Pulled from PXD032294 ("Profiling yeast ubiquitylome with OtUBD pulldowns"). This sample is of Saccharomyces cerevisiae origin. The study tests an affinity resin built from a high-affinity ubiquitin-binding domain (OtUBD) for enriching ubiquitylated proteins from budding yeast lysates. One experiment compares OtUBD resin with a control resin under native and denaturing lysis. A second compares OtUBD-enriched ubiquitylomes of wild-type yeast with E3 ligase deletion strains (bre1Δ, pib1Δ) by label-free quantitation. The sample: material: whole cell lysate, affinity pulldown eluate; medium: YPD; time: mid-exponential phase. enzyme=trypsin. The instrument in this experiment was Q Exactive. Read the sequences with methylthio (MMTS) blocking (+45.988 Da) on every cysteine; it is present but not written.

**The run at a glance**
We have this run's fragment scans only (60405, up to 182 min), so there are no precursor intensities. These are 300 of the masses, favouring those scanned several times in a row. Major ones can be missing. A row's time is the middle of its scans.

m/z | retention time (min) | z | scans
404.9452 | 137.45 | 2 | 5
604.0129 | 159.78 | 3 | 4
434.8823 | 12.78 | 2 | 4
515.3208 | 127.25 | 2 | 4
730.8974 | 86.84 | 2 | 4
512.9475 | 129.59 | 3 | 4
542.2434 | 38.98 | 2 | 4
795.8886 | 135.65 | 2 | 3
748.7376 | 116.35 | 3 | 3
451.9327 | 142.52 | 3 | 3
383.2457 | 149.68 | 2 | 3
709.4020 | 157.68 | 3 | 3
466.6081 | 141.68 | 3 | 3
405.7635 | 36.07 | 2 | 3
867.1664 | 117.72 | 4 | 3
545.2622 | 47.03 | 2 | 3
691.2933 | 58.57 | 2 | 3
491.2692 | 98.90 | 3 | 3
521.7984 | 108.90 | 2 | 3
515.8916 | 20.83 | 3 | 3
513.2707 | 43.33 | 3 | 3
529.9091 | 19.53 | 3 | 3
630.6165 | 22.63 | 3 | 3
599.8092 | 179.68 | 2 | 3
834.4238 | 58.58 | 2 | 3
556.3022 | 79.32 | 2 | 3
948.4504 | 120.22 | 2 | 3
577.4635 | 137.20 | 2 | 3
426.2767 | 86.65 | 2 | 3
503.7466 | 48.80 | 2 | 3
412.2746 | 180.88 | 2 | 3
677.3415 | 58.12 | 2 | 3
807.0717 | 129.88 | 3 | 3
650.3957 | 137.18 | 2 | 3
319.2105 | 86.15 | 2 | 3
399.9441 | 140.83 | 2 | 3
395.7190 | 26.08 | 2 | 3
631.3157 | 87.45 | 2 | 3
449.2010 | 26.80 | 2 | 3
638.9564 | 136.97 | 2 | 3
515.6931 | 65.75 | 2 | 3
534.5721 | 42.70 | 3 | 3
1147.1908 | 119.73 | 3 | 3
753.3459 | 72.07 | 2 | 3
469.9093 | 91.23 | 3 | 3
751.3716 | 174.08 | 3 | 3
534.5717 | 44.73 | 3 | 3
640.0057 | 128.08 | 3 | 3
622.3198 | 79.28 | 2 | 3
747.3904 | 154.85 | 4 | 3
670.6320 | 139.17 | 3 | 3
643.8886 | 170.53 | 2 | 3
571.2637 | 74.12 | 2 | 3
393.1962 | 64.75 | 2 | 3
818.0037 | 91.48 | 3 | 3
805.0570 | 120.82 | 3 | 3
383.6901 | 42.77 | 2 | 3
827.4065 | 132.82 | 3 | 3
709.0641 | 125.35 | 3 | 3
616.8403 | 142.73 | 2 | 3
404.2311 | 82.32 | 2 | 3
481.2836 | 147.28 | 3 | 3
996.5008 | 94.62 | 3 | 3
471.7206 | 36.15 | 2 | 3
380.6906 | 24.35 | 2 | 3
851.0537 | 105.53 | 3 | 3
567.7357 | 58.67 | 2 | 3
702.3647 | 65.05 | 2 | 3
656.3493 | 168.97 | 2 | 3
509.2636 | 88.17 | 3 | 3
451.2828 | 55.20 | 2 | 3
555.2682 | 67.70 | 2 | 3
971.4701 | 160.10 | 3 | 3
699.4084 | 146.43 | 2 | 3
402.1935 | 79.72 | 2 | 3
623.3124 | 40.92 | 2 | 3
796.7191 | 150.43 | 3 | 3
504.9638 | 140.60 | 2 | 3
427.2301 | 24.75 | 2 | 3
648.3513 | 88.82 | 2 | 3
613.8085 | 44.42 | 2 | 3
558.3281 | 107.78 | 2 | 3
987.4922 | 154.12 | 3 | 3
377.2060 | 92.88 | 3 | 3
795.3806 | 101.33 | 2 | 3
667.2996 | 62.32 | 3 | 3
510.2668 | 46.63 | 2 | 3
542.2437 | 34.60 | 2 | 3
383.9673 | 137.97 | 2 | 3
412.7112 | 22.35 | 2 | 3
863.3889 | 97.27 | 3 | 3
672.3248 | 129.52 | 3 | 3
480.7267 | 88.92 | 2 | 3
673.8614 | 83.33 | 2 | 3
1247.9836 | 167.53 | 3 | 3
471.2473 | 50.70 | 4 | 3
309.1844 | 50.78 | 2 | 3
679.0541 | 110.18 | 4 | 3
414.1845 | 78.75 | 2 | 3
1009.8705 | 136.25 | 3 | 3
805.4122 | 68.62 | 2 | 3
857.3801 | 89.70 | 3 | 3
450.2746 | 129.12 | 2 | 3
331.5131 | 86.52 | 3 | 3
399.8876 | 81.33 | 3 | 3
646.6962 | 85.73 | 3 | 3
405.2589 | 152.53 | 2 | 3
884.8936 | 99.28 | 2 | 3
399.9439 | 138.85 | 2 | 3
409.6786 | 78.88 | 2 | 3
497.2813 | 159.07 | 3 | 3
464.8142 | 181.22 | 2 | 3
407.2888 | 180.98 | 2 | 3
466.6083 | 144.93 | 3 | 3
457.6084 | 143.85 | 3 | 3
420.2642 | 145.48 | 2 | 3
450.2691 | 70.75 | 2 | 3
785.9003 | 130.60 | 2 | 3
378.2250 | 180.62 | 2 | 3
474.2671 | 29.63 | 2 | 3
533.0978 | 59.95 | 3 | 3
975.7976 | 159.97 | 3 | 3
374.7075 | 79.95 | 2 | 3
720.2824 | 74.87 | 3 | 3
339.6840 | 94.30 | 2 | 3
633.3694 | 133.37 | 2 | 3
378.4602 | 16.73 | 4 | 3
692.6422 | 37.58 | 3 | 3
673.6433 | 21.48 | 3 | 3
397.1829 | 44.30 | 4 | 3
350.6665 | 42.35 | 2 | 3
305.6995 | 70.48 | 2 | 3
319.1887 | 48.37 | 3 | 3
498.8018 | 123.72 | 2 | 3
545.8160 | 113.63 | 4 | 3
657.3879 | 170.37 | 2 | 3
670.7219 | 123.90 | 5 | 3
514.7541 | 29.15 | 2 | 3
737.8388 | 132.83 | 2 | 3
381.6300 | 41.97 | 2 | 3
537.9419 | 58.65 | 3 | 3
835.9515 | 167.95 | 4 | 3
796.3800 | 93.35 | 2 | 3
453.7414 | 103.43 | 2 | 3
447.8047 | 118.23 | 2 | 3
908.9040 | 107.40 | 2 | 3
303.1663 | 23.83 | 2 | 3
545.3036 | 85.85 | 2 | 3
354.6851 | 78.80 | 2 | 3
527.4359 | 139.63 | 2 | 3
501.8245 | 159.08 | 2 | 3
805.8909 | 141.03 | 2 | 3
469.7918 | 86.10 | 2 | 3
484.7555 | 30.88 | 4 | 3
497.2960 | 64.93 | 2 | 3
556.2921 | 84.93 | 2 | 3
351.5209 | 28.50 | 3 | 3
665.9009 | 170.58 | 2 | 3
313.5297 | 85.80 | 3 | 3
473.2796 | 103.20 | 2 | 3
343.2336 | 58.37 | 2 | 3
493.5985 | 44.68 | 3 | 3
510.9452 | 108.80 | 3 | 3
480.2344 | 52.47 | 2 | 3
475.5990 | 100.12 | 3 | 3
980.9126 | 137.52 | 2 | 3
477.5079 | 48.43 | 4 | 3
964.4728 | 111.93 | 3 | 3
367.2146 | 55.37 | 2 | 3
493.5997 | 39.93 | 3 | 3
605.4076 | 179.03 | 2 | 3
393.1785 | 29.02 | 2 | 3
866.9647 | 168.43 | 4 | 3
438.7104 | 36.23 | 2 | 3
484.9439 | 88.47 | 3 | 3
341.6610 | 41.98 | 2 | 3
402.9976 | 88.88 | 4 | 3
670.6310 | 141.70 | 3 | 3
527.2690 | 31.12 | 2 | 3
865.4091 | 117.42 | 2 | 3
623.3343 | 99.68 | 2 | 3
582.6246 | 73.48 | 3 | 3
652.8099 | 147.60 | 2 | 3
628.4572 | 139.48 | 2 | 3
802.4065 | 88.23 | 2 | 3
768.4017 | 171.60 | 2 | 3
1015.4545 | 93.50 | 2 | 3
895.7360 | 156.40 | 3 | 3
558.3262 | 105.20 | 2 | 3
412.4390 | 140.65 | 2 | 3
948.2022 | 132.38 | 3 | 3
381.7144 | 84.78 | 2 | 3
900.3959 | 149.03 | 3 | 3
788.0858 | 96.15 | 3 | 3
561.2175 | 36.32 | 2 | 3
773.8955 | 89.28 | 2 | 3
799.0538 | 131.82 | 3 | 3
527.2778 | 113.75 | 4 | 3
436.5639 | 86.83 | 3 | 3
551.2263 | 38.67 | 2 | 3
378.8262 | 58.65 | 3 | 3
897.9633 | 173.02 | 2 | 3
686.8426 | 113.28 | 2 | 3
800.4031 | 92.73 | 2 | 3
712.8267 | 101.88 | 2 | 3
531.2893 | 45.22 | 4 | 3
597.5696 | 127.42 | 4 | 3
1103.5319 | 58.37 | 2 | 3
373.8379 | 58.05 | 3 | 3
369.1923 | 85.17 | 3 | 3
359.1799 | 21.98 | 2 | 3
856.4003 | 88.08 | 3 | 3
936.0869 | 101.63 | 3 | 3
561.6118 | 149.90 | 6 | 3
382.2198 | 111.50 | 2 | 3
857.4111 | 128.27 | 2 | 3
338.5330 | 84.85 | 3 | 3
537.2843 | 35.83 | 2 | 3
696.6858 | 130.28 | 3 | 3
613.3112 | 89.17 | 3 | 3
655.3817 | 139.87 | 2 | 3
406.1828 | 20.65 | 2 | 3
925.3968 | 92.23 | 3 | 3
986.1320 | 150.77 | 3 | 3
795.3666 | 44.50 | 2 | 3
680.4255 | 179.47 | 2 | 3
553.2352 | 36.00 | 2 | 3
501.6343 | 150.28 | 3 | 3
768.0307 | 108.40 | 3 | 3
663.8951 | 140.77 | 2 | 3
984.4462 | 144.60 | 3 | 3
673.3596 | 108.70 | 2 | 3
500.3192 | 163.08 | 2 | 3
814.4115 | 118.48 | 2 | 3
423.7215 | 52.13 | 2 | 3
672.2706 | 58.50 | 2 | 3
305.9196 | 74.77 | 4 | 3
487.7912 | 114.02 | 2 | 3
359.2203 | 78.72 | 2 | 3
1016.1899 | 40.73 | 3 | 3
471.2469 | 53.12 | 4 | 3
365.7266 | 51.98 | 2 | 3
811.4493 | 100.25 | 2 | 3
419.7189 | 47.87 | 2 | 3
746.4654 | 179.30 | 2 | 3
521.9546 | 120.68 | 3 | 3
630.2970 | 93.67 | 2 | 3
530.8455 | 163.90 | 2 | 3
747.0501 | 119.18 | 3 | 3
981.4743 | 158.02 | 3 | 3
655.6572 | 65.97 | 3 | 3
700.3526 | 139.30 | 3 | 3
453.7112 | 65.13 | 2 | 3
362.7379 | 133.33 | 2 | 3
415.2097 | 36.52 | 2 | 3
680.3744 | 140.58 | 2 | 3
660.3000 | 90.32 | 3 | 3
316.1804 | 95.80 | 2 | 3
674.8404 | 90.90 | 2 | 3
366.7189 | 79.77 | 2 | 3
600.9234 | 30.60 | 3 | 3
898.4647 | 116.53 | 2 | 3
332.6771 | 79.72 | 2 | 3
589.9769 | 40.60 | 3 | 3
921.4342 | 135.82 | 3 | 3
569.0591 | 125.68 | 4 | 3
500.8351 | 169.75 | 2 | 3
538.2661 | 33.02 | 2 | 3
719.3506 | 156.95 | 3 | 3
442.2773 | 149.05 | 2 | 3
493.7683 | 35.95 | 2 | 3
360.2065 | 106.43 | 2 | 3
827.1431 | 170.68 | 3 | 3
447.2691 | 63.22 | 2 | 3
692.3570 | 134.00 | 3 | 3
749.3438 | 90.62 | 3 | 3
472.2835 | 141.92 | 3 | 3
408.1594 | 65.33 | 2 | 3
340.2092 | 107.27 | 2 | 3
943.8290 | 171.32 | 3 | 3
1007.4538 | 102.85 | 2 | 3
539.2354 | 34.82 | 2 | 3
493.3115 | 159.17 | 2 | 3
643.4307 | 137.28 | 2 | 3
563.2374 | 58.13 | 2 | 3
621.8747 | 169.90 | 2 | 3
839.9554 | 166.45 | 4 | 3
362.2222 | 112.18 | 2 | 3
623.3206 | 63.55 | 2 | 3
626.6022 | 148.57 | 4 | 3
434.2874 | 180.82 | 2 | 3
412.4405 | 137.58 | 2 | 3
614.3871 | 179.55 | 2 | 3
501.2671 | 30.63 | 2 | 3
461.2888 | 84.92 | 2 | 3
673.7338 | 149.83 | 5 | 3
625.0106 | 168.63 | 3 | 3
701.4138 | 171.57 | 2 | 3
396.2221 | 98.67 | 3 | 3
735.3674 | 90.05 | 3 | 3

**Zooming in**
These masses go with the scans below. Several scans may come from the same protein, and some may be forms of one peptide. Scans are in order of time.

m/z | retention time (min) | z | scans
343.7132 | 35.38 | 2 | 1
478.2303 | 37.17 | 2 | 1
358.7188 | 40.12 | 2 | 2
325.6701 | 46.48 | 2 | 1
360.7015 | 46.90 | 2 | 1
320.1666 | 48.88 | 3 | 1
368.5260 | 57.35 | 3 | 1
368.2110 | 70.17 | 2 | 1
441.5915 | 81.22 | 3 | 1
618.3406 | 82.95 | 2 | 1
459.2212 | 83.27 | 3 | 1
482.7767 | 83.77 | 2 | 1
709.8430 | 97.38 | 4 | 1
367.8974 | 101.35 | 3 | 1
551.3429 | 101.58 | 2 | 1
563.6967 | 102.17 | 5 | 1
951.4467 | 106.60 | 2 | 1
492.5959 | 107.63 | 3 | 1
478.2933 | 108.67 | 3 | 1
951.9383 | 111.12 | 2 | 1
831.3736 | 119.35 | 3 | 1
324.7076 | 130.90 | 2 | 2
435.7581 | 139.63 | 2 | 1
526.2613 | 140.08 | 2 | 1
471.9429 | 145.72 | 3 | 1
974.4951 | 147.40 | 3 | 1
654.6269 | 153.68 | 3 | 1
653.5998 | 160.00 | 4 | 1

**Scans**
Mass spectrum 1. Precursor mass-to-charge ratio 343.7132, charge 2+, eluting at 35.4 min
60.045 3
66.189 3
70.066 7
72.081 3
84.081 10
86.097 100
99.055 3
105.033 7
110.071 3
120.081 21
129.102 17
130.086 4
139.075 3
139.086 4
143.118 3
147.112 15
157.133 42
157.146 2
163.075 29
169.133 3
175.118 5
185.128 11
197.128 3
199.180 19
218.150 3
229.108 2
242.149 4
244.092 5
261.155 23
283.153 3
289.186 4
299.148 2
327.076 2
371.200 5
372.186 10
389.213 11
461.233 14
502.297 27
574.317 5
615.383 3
Shortlist:
1. ALIQGGK: almost certain
Source protein: Pumilio homology domain family member 6 (PUF6, Q04373)
Labelled peaks: 84.081: imm(K-NH3), 86.097: imm(L/I), 129.102: y1-H2O, 130.086: y1-NH3, 147.112: y1, 157.133: a2, 185.128: b2, 242.149: int(IQ), 261.155: y3, 371.200: y4-H2O, 372.186: y4-NH3, 389.213: y4, 502.297: y5, 615.383: y6

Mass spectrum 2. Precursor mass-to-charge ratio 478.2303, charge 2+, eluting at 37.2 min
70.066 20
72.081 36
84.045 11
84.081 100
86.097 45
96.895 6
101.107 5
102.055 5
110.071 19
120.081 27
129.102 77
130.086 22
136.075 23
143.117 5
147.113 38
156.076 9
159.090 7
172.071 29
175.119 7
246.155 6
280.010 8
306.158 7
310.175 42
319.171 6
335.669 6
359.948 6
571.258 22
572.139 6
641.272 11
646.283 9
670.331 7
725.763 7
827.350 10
Shortlist:
1. KWESDYK: almost certain
Source protein: Transmembrane 9 superfamily member 3 (TMN3, P40071)
Labelled peaks: 84.045: imm(E-H2O), 84.081: imm(K-NH3), 101.107: a1, 102.055: imm(E), 129.102: y1-H2O, 130.086: y1-NH3, 136.075: imm(Y), 147.113: y1, 159.090: imm(W), 310.175: y2, 641.272: y5, 646.283: b5, 827.350: y6

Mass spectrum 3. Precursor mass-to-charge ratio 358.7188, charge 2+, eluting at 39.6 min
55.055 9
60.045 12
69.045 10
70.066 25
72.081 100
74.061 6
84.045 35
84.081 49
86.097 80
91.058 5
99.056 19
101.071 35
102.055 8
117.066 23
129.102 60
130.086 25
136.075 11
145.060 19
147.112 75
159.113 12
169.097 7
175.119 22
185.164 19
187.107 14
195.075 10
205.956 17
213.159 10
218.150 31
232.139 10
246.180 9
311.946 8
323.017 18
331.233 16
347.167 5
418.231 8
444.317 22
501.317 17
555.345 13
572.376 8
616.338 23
Shortlist:
1. GSQLLAK: almost certain
Source protein: Pumilio homology domain family member 6 (PUF6, Q04373)
Labelled peaks: 60.045: imm(S), 84.045: imm(Q-NH3), 84.081: imm(K-NH3), 86.097: imm(L/I), 101.071: imm(Q), 117.066: a2, 129.102: y1-H2O, 130.086: y1-NH3, 145.060: b2, 147.112: y1, 218.150: y2, 331.233: y3, 444.317: y4, 555.345: y5-NH3, 572.376: y5

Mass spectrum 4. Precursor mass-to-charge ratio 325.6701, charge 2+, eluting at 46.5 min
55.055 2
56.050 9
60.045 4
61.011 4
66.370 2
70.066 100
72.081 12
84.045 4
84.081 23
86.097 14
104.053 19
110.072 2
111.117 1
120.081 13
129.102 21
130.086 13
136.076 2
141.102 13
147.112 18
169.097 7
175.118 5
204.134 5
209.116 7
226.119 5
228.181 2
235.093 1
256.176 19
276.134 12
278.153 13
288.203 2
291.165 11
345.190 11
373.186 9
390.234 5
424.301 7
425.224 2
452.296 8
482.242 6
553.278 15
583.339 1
Shortlist: none found

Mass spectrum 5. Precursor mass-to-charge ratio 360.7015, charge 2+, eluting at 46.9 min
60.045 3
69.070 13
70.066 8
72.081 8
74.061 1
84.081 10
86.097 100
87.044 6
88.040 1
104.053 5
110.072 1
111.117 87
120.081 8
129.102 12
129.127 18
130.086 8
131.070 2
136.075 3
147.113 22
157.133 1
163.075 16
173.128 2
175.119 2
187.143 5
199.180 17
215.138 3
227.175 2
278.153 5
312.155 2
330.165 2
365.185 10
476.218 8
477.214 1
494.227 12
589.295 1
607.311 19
Shortlist: unknown

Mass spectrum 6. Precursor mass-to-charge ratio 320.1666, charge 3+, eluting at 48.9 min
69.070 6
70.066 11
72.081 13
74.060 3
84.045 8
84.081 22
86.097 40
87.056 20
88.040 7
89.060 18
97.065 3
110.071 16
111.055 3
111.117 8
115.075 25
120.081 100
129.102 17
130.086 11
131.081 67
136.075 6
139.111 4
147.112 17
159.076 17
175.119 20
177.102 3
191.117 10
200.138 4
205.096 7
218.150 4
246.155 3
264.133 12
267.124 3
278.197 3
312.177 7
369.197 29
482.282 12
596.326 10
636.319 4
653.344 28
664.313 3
Shortlist:
1. SAFGNIGHR: almost certain
Source protein: Suppressor of yeast profilin deletion (SYP1, P25623)
Labelled peaks: 86.097: imm(L/I), 87.056: imm(N), 110.071: imm(H), 120.081: imm(F), 131.081: a2, 159.076: b2, 175.119: y1, 177.102: int(FG-CO), 205.096: int(FG), 312.177: y2, 369.197: y3, 482.282: y4, 596.326: y5, 636.319: y6-NH3, 653.344: y6

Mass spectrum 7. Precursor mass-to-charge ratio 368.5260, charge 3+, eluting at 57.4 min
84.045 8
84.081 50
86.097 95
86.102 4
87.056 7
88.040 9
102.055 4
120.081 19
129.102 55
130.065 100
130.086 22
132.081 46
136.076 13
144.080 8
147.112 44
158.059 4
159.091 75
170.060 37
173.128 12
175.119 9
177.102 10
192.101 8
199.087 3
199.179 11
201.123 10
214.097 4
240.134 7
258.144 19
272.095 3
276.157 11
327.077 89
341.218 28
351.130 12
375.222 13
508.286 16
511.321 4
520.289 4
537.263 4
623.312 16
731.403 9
Shortlist: no reliable match

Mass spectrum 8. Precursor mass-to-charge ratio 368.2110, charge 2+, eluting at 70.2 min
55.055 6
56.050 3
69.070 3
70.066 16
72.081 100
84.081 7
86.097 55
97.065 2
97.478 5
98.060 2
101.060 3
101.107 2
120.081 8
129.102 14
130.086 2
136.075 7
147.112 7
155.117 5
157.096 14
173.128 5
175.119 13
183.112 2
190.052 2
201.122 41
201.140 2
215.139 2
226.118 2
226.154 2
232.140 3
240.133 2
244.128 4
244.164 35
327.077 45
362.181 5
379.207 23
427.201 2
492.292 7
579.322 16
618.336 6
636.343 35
Shortlist:
1. VGSIFGR: almost certain
Source protein: Suppressor of yeast profilin deletion (SYP1, P25623)
Labelled peaks: 72.081: imm(V), 86.097: imm(L/I), 120.081: imm(F), 129.102: a2, 157.096: b2, 173.128: int(SI-CO), 175.119: y1, 183.112: int(SI-H2O), 201.122: int(SI), 226.118: b3-H2O, 232.140: y2, 244.128: b3, 362.181: y3-NH3, 379.207: y3, 492.292: y4, 579.322: y5, 618.336: y6-H2O, 636.343: y6

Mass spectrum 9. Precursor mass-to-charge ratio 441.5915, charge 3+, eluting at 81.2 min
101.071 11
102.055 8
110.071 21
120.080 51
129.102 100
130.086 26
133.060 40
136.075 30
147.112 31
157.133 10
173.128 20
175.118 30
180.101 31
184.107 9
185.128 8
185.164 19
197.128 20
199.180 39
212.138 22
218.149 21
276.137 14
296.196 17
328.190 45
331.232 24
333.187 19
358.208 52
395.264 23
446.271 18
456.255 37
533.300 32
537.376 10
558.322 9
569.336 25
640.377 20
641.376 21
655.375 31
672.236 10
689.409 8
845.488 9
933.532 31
Shortlist:
1. IM(+15.99)KPFSTAVLAK at M+1: highly likely
Source protein: Mitogen-activated protein kinase HOG1 (HOG1, P32485)
Labelled peaks: 120.080: imm(F), 129.102: y1-H2O, 130.086: y1-NH3, 147.112: y1, 197.128: b2-CH4SO, 218.149: y2, 331.232: y3, 689.409: y7, 933.532: y9

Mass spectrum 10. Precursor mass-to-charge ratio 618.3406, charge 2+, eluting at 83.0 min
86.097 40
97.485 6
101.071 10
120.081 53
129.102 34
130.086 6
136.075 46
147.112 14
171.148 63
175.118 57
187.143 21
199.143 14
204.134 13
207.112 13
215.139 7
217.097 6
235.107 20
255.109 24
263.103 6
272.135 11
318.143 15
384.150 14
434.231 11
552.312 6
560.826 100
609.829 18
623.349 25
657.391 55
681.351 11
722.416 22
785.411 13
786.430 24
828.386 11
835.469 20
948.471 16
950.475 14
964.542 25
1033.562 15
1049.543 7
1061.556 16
Shortlist:
1. DREIVATYLR: almost certain
Source protein: Alanine/arginine aminopeptidase (AAP1, P37898)
Labelled peaks: 86.097: imm(L/I), 136.075: imm(Y), 175.118: y1, 255.109: b2-NH3, 272.135: b2, 384.150: b3-NH3, 552.312: y4, 560.826: y9²⁺, 609.829: p-NH3²⁺, 623.349: y5, 722.416: y6, 785.411: b7, 948.471: b8, 964.542: y8, 1033.562: a9, 1061.556: b9

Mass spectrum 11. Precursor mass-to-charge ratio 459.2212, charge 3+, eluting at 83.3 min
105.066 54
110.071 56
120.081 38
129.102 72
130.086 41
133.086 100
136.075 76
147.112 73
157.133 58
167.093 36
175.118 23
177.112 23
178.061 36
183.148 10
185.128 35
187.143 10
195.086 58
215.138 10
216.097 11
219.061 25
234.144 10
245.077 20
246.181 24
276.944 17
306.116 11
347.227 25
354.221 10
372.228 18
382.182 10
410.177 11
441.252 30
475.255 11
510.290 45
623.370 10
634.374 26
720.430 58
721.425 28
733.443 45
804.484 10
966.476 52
Shortlist:
1. SQGHPCPLYTVK: almost certain
Source protein: Ferulic acid decarboxylase 1 (FDC1, Q03034)
Labelled peaks: 110.071: imm(H), 129.102: y1-H2O, 130.086: y1-NH3, 136.075: imm(Y), 147.112: y1, 216.097: b2, 246.181: y2, 347.227: y3, 382.182: a4, 410.177: b4, 475.255: int(PLYT), 510.290: y4, 623.370: y5, 720.430: y6, 966.476: y8

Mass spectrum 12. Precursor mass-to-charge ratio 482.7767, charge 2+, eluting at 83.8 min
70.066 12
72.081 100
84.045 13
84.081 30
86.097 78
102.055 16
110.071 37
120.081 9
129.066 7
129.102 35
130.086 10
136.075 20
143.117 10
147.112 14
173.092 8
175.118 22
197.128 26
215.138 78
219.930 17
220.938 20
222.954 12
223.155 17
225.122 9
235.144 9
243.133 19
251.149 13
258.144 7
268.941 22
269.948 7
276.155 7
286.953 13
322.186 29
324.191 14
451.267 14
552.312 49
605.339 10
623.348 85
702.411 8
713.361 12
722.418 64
Relative to scan 10, this peptide measures about 271.13 Da lighter. Shared peaks include that scan's y1, y4, y5 and y6.
Shortlist:
1. EIVATYLR: almost certain
Source protein: Alanine/arginine aminopeptidase (AAP1, P37898)
Labelled peaks: 72.081: imm(V), 84.045: imm(E-H2O), 86.097: imm(L/I), 102.055: a1, 136.075: imm(Y), 173.092: int(AT), 175.118: y1, 215.138: a2, 225.122: b2-H2O, 243.133: b2, 324.191: b3-H2O, 451.267: y3, 552.312: y4, 605.339: y5-H2O, 623.348: y5, 722.418: y6

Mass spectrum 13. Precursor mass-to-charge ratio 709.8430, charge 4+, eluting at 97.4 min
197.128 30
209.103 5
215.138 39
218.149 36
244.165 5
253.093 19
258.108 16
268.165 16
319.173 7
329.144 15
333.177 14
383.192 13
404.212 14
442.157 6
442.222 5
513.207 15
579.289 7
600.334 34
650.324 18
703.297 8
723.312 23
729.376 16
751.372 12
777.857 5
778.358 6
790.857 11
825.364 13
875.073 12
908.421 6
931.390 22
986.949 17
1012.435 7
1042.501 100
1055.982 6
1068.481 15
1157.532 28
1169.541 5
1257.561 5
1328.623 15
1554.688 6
Shortlist:
1. ITAADALAHPYSAPYHDPTDEPVADAK: highly likely
Source protein: Mitogen-activated protein kinase HOG1 (HOG1, P32485)
Labelled peaks: 197.128: b2-H2O, 209.103: int(AH), 215.138: b2, 218.149: y2, 253.093: int(HD), 258.108: int(AAD), 268.165: b3-H2O, 329.144: int(AADA), 333.177: y3, 383.192: int(PVAD), 404.212: y4, 513.207: int(PYHD), 600.334: y6, 729.376: y7, 777.857: y14²⁺, 778.358: y14²⁺+i, 908.421: y26³⁺, 986.949: y18²⁺, 1042.501: y10, 1157.532: y11, 1554.688: y14

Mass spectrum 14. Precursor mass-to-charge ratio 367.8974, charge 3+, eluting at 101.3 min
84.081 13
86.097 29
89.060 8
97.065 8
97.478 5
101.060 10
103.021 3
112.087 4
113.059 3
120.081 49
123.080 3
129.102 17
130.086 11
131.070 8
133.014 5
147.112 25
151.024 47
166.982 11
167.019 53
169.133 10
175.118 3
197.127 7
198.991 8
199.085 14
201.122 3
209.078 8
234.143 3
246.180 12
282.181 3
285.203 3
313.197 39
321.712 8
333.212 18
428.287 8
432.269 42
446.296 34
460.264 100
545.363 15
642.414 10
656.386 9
Shortlist:
1. RVGFPVLSVK: almost certain
Source protein: Alanine/arginine aminopeptidase (AAP1, P37898)
Labelled peaks: 84.081: imm(K-NH3), 86.097: imm(L/I), 112.087: imm(R-NH3), 120.081: b2-NH3²⁺, 129.102: y1-H2O, 130.086: y1-NH3, 147.112: y1, 169.133: int(PV-CO), 197.127: int(PV), 201.122: int(LS), 246.180: y2, 285.203: a3, 313.197: b3, 321.712: y6²⁺, 333.212: y3, 428.287: y4-H2O, 432.269: a4, 446.296: y4, 460.264: b4, 545.363: y5, 642.414: y6, 656.386: b6

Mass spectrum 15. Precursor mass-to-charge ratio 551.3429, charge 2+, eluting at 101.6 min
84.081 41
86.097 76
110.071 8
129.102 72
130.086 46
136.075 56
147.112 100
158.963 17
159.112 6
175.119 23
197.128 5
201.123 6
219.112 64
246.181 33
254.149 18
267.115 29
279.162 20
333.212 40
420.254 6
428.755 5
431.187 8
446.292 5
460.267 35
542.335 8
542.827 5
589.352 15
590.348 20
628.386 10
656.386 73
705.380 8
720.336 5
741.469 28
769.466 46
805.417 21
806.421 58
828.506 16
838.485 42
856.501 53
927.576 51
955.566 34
The same neutral mass as scan 14, in a different charge state and at about the same time. Shared peaks include that scan's b4, b6, y1, y2, y3 and y4.
Shortlist:
1. RVGFPVLSVK: almost certain
Source protein: Alanine/arginine aminopeptidase (AAP1, P37898)
Labelled peaks: 84.081: imm(K-NH3), 86.097: imm(L/I), 129.102: y1-H2O, 130.086: y1-NH3, 147.112: y1, 197.128: int(PV), 201.123: int(LS), 246.181: y2, 279.162: b5²⁺, 333.212: y3, 428.755: b8²⁺, 446.292: y4, 460.267: b4, 542.335: p-H2O²⁺, 542.827: p-NH3²⁺, 656.386: b6, 769.466: b7, 828.506: a8, 838.485: b8-H2O, 856.501: b8, 927.576: a9, 955.566: b9

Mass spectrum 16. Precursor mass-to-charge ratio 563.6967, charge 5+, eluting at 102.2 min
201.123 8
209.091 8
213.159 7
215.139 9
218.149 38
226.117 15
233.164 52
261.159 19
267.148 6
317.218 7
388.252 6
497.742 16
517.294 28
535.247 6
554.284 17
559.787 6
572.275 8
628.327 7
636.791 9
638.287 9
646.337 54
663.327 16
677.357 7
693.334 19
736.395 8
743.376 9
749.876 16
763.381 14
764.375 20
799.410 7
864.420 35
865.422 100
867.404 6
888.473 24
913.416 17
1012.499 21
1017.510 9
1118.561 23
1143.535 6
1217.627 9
Shortlist:
1. INKYESSPSHIELVVTEK(+114.04)EEAVAK: highly likely
Source protein: Large ribosomal subunit protein uL22A (RPL17A, P05740) (or a close relative)
Labelled peaks: 201.123: y2-NH3, 218.149: y2, 317.218: y3, 388.252: y4, 517.294: y5, 535.247: int(NKYE), 559.787: y9²⁺, 572.275: b10²⁺, 628.327: y6-H2O, 646.337: y6, 677.357: int(PSHIEL), 693.334: b12²⁺, 749.876: b13²⁺, 799.410: b14²⁺, 888.473: y7, 1017.510: y8, 1118.561: y9, 1143.535: b10, 1217.627: y10

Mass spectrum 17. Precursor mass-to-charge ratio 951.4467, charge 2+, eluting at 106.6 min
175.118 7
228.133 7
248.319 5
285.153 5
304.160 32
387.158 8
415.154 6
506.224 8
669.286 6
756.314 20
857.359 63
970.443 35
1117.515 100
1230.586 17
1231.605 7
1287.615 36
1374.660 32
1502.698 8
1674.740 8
Shortlist:
1. INGDQSGIFITSYSDER: almost certain
Source protein: Alanine/arginine aminopeptidase (AAP1, P37898)
Labelled peaks: 175.118: y1, 228.133: b2, 285.153: b3, 304.160: y2, 415.154: int(NGDQ), 506.224: y4, 669.286: y5, 756.314: y6, 857.359: y7, 970.443: y8, 1117.515: y9, 1230.586: y10, 1287.615: y11, 1374.660: y12, 1502.698: y13, 1674.740: y15

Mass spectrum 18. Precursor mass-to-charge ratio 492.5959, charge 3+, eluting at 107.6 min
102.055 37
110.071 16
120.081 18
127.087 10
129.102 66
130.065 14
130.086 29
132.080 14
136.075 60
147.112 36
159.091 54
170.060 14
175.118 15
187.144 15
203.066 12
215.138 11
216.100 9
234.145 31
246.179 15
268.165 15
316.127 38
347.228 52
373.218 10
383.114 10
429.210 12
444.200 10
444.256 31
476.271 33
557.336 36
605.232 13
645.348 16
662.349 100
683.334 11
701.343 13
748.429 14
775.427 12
Shortlist:
1. EKLSNEIWELSK: almost certain
Source protein: Pumilio homology domain family member 6 (PUF6, Q04373)
Labelled peaks: 102.055: a1, 129.102: y1-H2O, 130.086: y1-NH3, 147.112: y1, 159.091: imm(W), 234.145: y2, 316.127: int(WE), 347.228: y3, 429.210: int(EIW), 476.271: y4, 662.349: y5, 683.334: b6-H2O, 701.343: b6, 775.427: y6

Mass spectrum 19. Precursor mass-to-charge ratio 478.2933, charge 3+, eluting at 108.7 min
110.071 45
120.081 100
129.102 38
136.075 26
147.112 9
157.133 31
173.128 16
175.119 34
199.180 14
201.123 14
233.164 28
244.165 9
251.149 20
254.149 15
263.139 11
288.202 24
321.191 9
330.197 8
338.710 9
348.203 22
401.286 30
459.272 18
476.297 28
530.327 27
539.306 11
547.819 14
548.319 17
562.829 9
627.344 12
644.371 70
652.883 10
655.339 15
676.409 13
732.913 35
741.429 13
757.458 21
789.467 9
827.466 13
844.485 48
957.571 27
Shortlist:
1. KPLHLSLNEIIR: almost certain
Source protein: Transmembrane 9 superfamily member 3 (TMN3, P40071)
Labelled peaks: 110.071: imm(H), 173.128: int(LS-CO), 175.119: y1, 201.123: int(LS), 251.149: int(LH), 288.202: y2, 330.197: b6-NH3²⁺, 338.710: b6²⁺, 348.203: int(PLH), 401.286: y3, 459.272: b4-NH3, 476.297: b4, 530.327: y4, 539.306: y9-NH3²⁺, 547.819: y9²⁺, 548.319: int(PLHLS), 627.344: y5-NH3, 644.371: y5, 652.883: y11²⁺, 676.409: b6, 757.458: y6, 827.466: y7-NH3, 844.485: y7, 957.571: y8

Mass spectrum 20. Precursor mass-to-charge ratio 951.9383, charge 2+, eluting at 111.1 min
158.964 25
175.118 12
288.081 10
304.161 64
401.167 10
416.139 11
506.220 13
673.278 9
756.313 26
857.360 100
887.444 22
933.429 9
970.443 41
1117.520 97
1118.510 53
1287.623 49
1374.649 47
Relative to scan 17, this peptide measures about 0.98 Da heavier. Recurring here: scan 17's y2, y4, y6, y7, y8, y9, y11 and y12.
Shortlist:
1. IN(+0.98)GDQSGIFITSYSDER: highly likely
Source protein: Alanine/arginine aminopeptidase (AAP1, P37898)
Labelled peaks: 175.118: y1, 288.081: int(N(+0.98)GD), 304.161: y2, 401.167: b4, 416.139: int(N(+0.98)GDQ), 506.220: y4, 673.278: b7, 756.313: y6, 857.360: y7, 933.429: b9, 970.443: y8, 1117.520: y9, 1287.623: y11, 1374.649: y12

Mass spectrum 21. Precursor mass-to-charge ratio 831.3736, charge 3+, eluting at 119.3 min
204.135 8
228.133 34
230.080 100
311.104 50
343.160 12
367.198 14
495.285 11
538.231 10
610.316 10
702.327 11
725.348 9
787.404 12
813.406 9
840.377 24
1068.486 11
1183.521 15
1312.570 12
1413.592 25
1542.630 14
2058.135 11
Shortlist:
1. YM(+15.99)INIEGIETEDDLDDDKYGK: almost certain
Source protein: Transmembrane 9 superfamily member 3 (TMN3, P40071)
Labelled peaks: 204.135: y2, 228.133: int(IN), 311.104: b2, 367.198: y3, 495.285: y4, 538.231: b4, 610.316: y5, 725.348: y6, 840.377: y7, 1068.486: y9, 1183.521: y10, 1312.570: y11, 1413.592: y12, 1542.630: y13

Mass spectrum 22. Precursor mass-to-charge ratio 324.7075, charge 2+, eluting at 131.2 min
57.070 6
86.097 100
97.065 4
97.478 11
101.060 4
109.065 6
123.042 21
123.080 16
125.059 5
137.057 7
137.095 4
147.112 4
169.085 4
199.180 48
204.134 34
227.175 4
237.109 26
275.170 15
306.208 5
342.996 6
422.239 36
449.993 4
Shortlist: unidentified

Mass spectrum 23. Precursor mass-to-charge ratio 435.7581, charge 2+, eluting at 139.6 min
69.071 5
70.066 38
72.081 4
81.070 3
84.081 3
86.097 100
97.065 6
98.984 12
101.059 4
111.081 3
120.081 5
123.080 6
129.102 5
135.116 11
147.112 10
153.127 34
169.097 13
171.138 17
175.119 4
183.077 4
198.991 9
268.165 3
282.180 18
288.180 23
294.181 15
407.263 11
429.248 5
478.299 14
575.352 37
Shortlist:
1. (-17.03)-QAIPALFK: almost certain
Source protein: Alanine/arginine aminopeptidase (AAP1, P37898)
Labelled peaks: 70.066: imm(P), 84.081: imm(K-NH3), 86.097: imm(L/I), 120.081: imm(F), 129.102: y1-H2O, 147.112: y1, 169.097: int(PA), 183.077: b2, 268.165: a3, 282.180: int(AIP), 288.180: y5²⁺, 294.181: y2, 407.263: y3, 429.248: int(PALF), 478.299: y4, 575.352: y5

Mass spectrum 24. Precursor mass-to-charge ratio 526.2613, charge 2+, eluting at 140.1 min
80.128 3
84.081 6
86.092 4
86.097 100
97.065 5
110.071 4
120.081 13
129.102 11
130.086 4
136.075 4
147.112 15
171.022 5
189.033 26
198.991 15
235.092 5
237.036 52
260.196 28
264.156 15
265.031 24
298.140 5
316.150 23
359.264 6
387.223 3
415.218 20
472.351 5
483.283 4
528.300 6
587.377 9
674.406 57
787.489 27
Shortlist:
1. DCISDLVLK: almost certain
Source protein: Pumilio homology domain family member 6 (PUF6, Q04373)
Labelled peaks: 84.081: imm(K-NH3), 86.097: imm(L/I), 129.102: y1-H2O, 130.086: y1-NH3, 147.112: y1, 237.036: a2, 260.196: y2, 265.031: b2, 298.140: int(ISD-H2O), 316.150: int(ISD), 359.264: y3, 415.218: int(SDLV), 472.351: y4, 587.377: y5, 674.406: y6, 787.489: y7

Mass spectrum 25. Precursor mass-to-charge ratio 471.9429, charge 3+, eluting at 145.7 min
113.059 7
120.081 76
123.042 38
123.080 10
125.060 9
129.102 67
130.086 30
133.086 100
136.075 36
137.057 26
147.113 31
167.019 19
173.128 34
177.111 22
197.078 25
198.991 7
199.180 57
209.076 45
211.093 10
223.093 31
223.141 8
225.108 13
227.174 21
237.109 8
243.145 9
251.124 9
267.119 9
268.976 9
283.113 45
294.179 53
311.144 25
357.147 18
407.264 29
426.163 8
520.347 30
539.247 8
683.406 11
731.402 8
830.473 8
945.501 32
Shortlist:
1. LLNKDFYLLFK: almost certain
Source protein: Suppressor of yeast profilin deletion (SYP1, P25623)
Labelled peaks: 120.081: imm(F), 129.102: y1-H2O, 130.086: y1-NH3, 136.075: imm(Y), 147.113: y1, 199.180: a2, 227.174: b2, 243.145: int(NK), 294.179: y2, 407.264: y3, 426.163: int(DFY), 520.347: y4, 539.247: int(DFYL), 683.406: y5, 731.402: b6, 830.473: y6, 945.501: y7

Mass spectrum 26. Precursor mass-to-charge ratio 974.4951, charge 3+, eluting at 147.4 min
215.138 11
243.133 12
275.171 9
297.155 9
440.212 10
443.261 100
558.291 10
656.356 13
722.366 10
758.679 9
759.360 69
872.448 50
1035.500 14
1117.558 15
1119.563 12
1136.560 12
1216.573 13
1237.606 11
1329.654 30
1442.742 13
Shortlist:
1. ELSSEQLKDGELLLETTYLSNDPAQK: highly likely
Source protein: Uncharacterized membrane protein YML131W (YML131W, Q03102)
Labelled peaks: 215.138: a2, 243.133: b2, 275.171: y2, 297.155: int(PAQ), 443.261: y4, 558.291: y5, 759.360: y7, 872.448: y8, 1035.500: y9, 1136.560: y10, 1216.573: b11, 1237.606: y11, 1329.654: b12, 1442.742: b13

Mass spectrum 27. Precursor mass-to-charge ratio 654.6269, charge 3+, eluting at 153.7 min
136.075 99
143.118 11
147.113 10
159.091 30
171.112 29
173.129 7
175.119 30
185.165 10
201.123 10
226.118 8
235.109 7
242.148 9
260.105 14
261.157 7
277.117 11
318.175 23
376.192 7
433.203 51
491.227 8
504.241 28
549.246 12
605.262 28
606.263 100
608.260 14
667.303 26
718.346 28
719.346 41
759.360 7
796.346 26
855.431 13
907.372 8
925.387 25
Shortlist:
1. MQSIAVEMFEEYAN(+0.98)GNK: almost certain
Source protein: Alanine/arginine aminopeptidase (AAP1, P37898)
Labelled peaks: 136.075: imm(Y), 143.118: int(AV-CO), 147.113: y1, 171.112: int(AV), 173.129: int(SI-CO), 201.123: int(SI), 235.109: int(YA), 260.105: b2, 261.157: y2, 277.117: int(FE), 318.175: y3, 433.203: y4, 504.241: y5, 667.303: y6, 759.360: b7, 796.346: y7, 907.372: y8-H2O, 925.387: y8

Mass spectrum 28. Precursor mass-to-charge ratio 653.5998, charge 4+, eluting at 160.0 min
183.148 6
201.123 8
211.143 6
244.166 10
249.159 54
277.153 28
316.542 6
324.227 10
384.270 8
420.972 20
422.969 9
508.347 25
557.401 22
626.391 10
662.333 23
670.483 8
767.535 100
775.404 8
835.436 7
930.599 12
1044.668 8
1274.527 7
Shortlist:
1. YLSTGDVKEEEDTTIYPILLALK: about even
Source protein: Alanine/arginine aminopeptidase (AAP1, P37898), if the peptide is right
Labelled peaks: 183.148: int(PI-CO), 201.123: int(LS), 211.143: int(PI), 249.159: a2, 277.153: b2, 324.227: int(PIL), 384.270: y7²⁺, 508.347: int(PILLA), 557.401: y5, 670.483: y6, 767.535: y7, 930.599: y8

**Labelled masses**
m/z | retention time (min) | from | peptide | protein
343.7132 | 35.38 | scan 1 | ALIQGGK | PUF6
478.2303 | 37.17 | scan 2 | KWESDYK | TMN3
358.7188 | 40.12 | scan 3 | GSQLLAK | PUF6
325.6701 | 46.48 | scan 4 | unlabelled | -
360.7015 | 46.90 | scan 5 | unlabelled | -
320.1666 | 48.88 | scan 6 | SAFGNIGHR | SYP1
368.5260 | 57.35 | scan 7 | unlabelled | -
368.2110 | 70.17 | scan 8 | VGSIFGR | SYP1
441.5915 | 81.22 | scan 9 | IM(+15.99)KPFSTAVLAK at M+1 | HOG1
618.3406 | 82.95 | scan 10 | DREIVATYLR | AAP1
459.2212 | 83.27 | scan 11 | SQGHPCPLYTVK | FDC1
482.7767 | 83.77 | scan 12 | EIVATYLR | AAP1
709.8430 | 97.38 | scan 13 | ITAADALAHPYSAPYHDPTDEPVADAK | HOG1
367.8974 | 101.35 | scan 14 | RVGFPVLSVK | AAP1
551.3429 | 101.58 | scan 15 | RVGFPVLSVK | AAP1
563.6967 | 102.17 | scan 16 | INKYESSPSHIELVVTEK(+114.04)EEAVAK | RPL17A (or a close relative)
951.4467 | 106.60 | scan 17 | INGDQSGIFITSYSDER | AAP1
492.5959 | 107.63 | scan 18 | EKLSNEIWELSK | PUF6
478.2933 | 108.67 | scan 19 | KPLHLSLNEIIR | TMN3
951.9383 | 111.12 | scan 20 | IN(+0.98)GDQSGIFITSYSDER | AAP1
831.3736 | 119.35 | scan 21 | YM(+15.99)INIEGIETEDDLDDDKYGK | TMN3
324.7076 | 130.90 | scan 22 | unlabelled | -
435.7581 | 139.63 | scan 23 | (-17.03)-QAIPALFK | AAP1
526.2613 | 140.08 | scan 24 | DCISDLVLK | PUF6
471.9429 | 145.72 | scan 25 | LLNKDFYLLFK | SYP1
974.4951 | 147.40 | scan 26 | ELSSEQLKDGELLLETTYLSNDPAQK | YML131W
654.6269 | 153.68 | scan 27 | MQSIAVEMFEEYAN(+0.98)GNK | AAP1
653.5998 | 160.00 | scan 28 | YLSTGDVKEEEDTTIYPILLALK (uncertain) | AAP1, if the peptide is right

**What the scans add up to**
- Scans 1, 3, 18 and 24: 4 peptides of Pumilio homology domain family member 6 (PUF6, Q04373). These scans cover residues 147-167, 558-564 and 647-653 of its 656 residues.
- Scans 2, 19 and 21: 3 peptides of Transmembrane 9 superfamily member 3 (TMN3, P40071). These scans cover residues 95-106, 110-116 and 328-348 of its 706 residues.
- Scans 6, 8 and 25: 3 peptides of Suppressor of yeast profilin deletion (SYP1, P25623). These scans cover residues 34-44, 297-305 and 345-351 of its 870 residues.
- Scans 9 and 13: 2 peptides of Mitogen-activated protein kinase HOG1 (HOG1, P32485). These scans cover residues 54-65 and 291-317 of its 435 residues.
- Scans 10, 12, 14, 15, 17, 20, 23 and 27: 6 peptides of Alanine/arginine aminopeptidase (AAP1, P37898). These scans cover residues 448-457, 520-536, 660-684 and 841-850 of its 856 residues. Scan 28 may belong here too.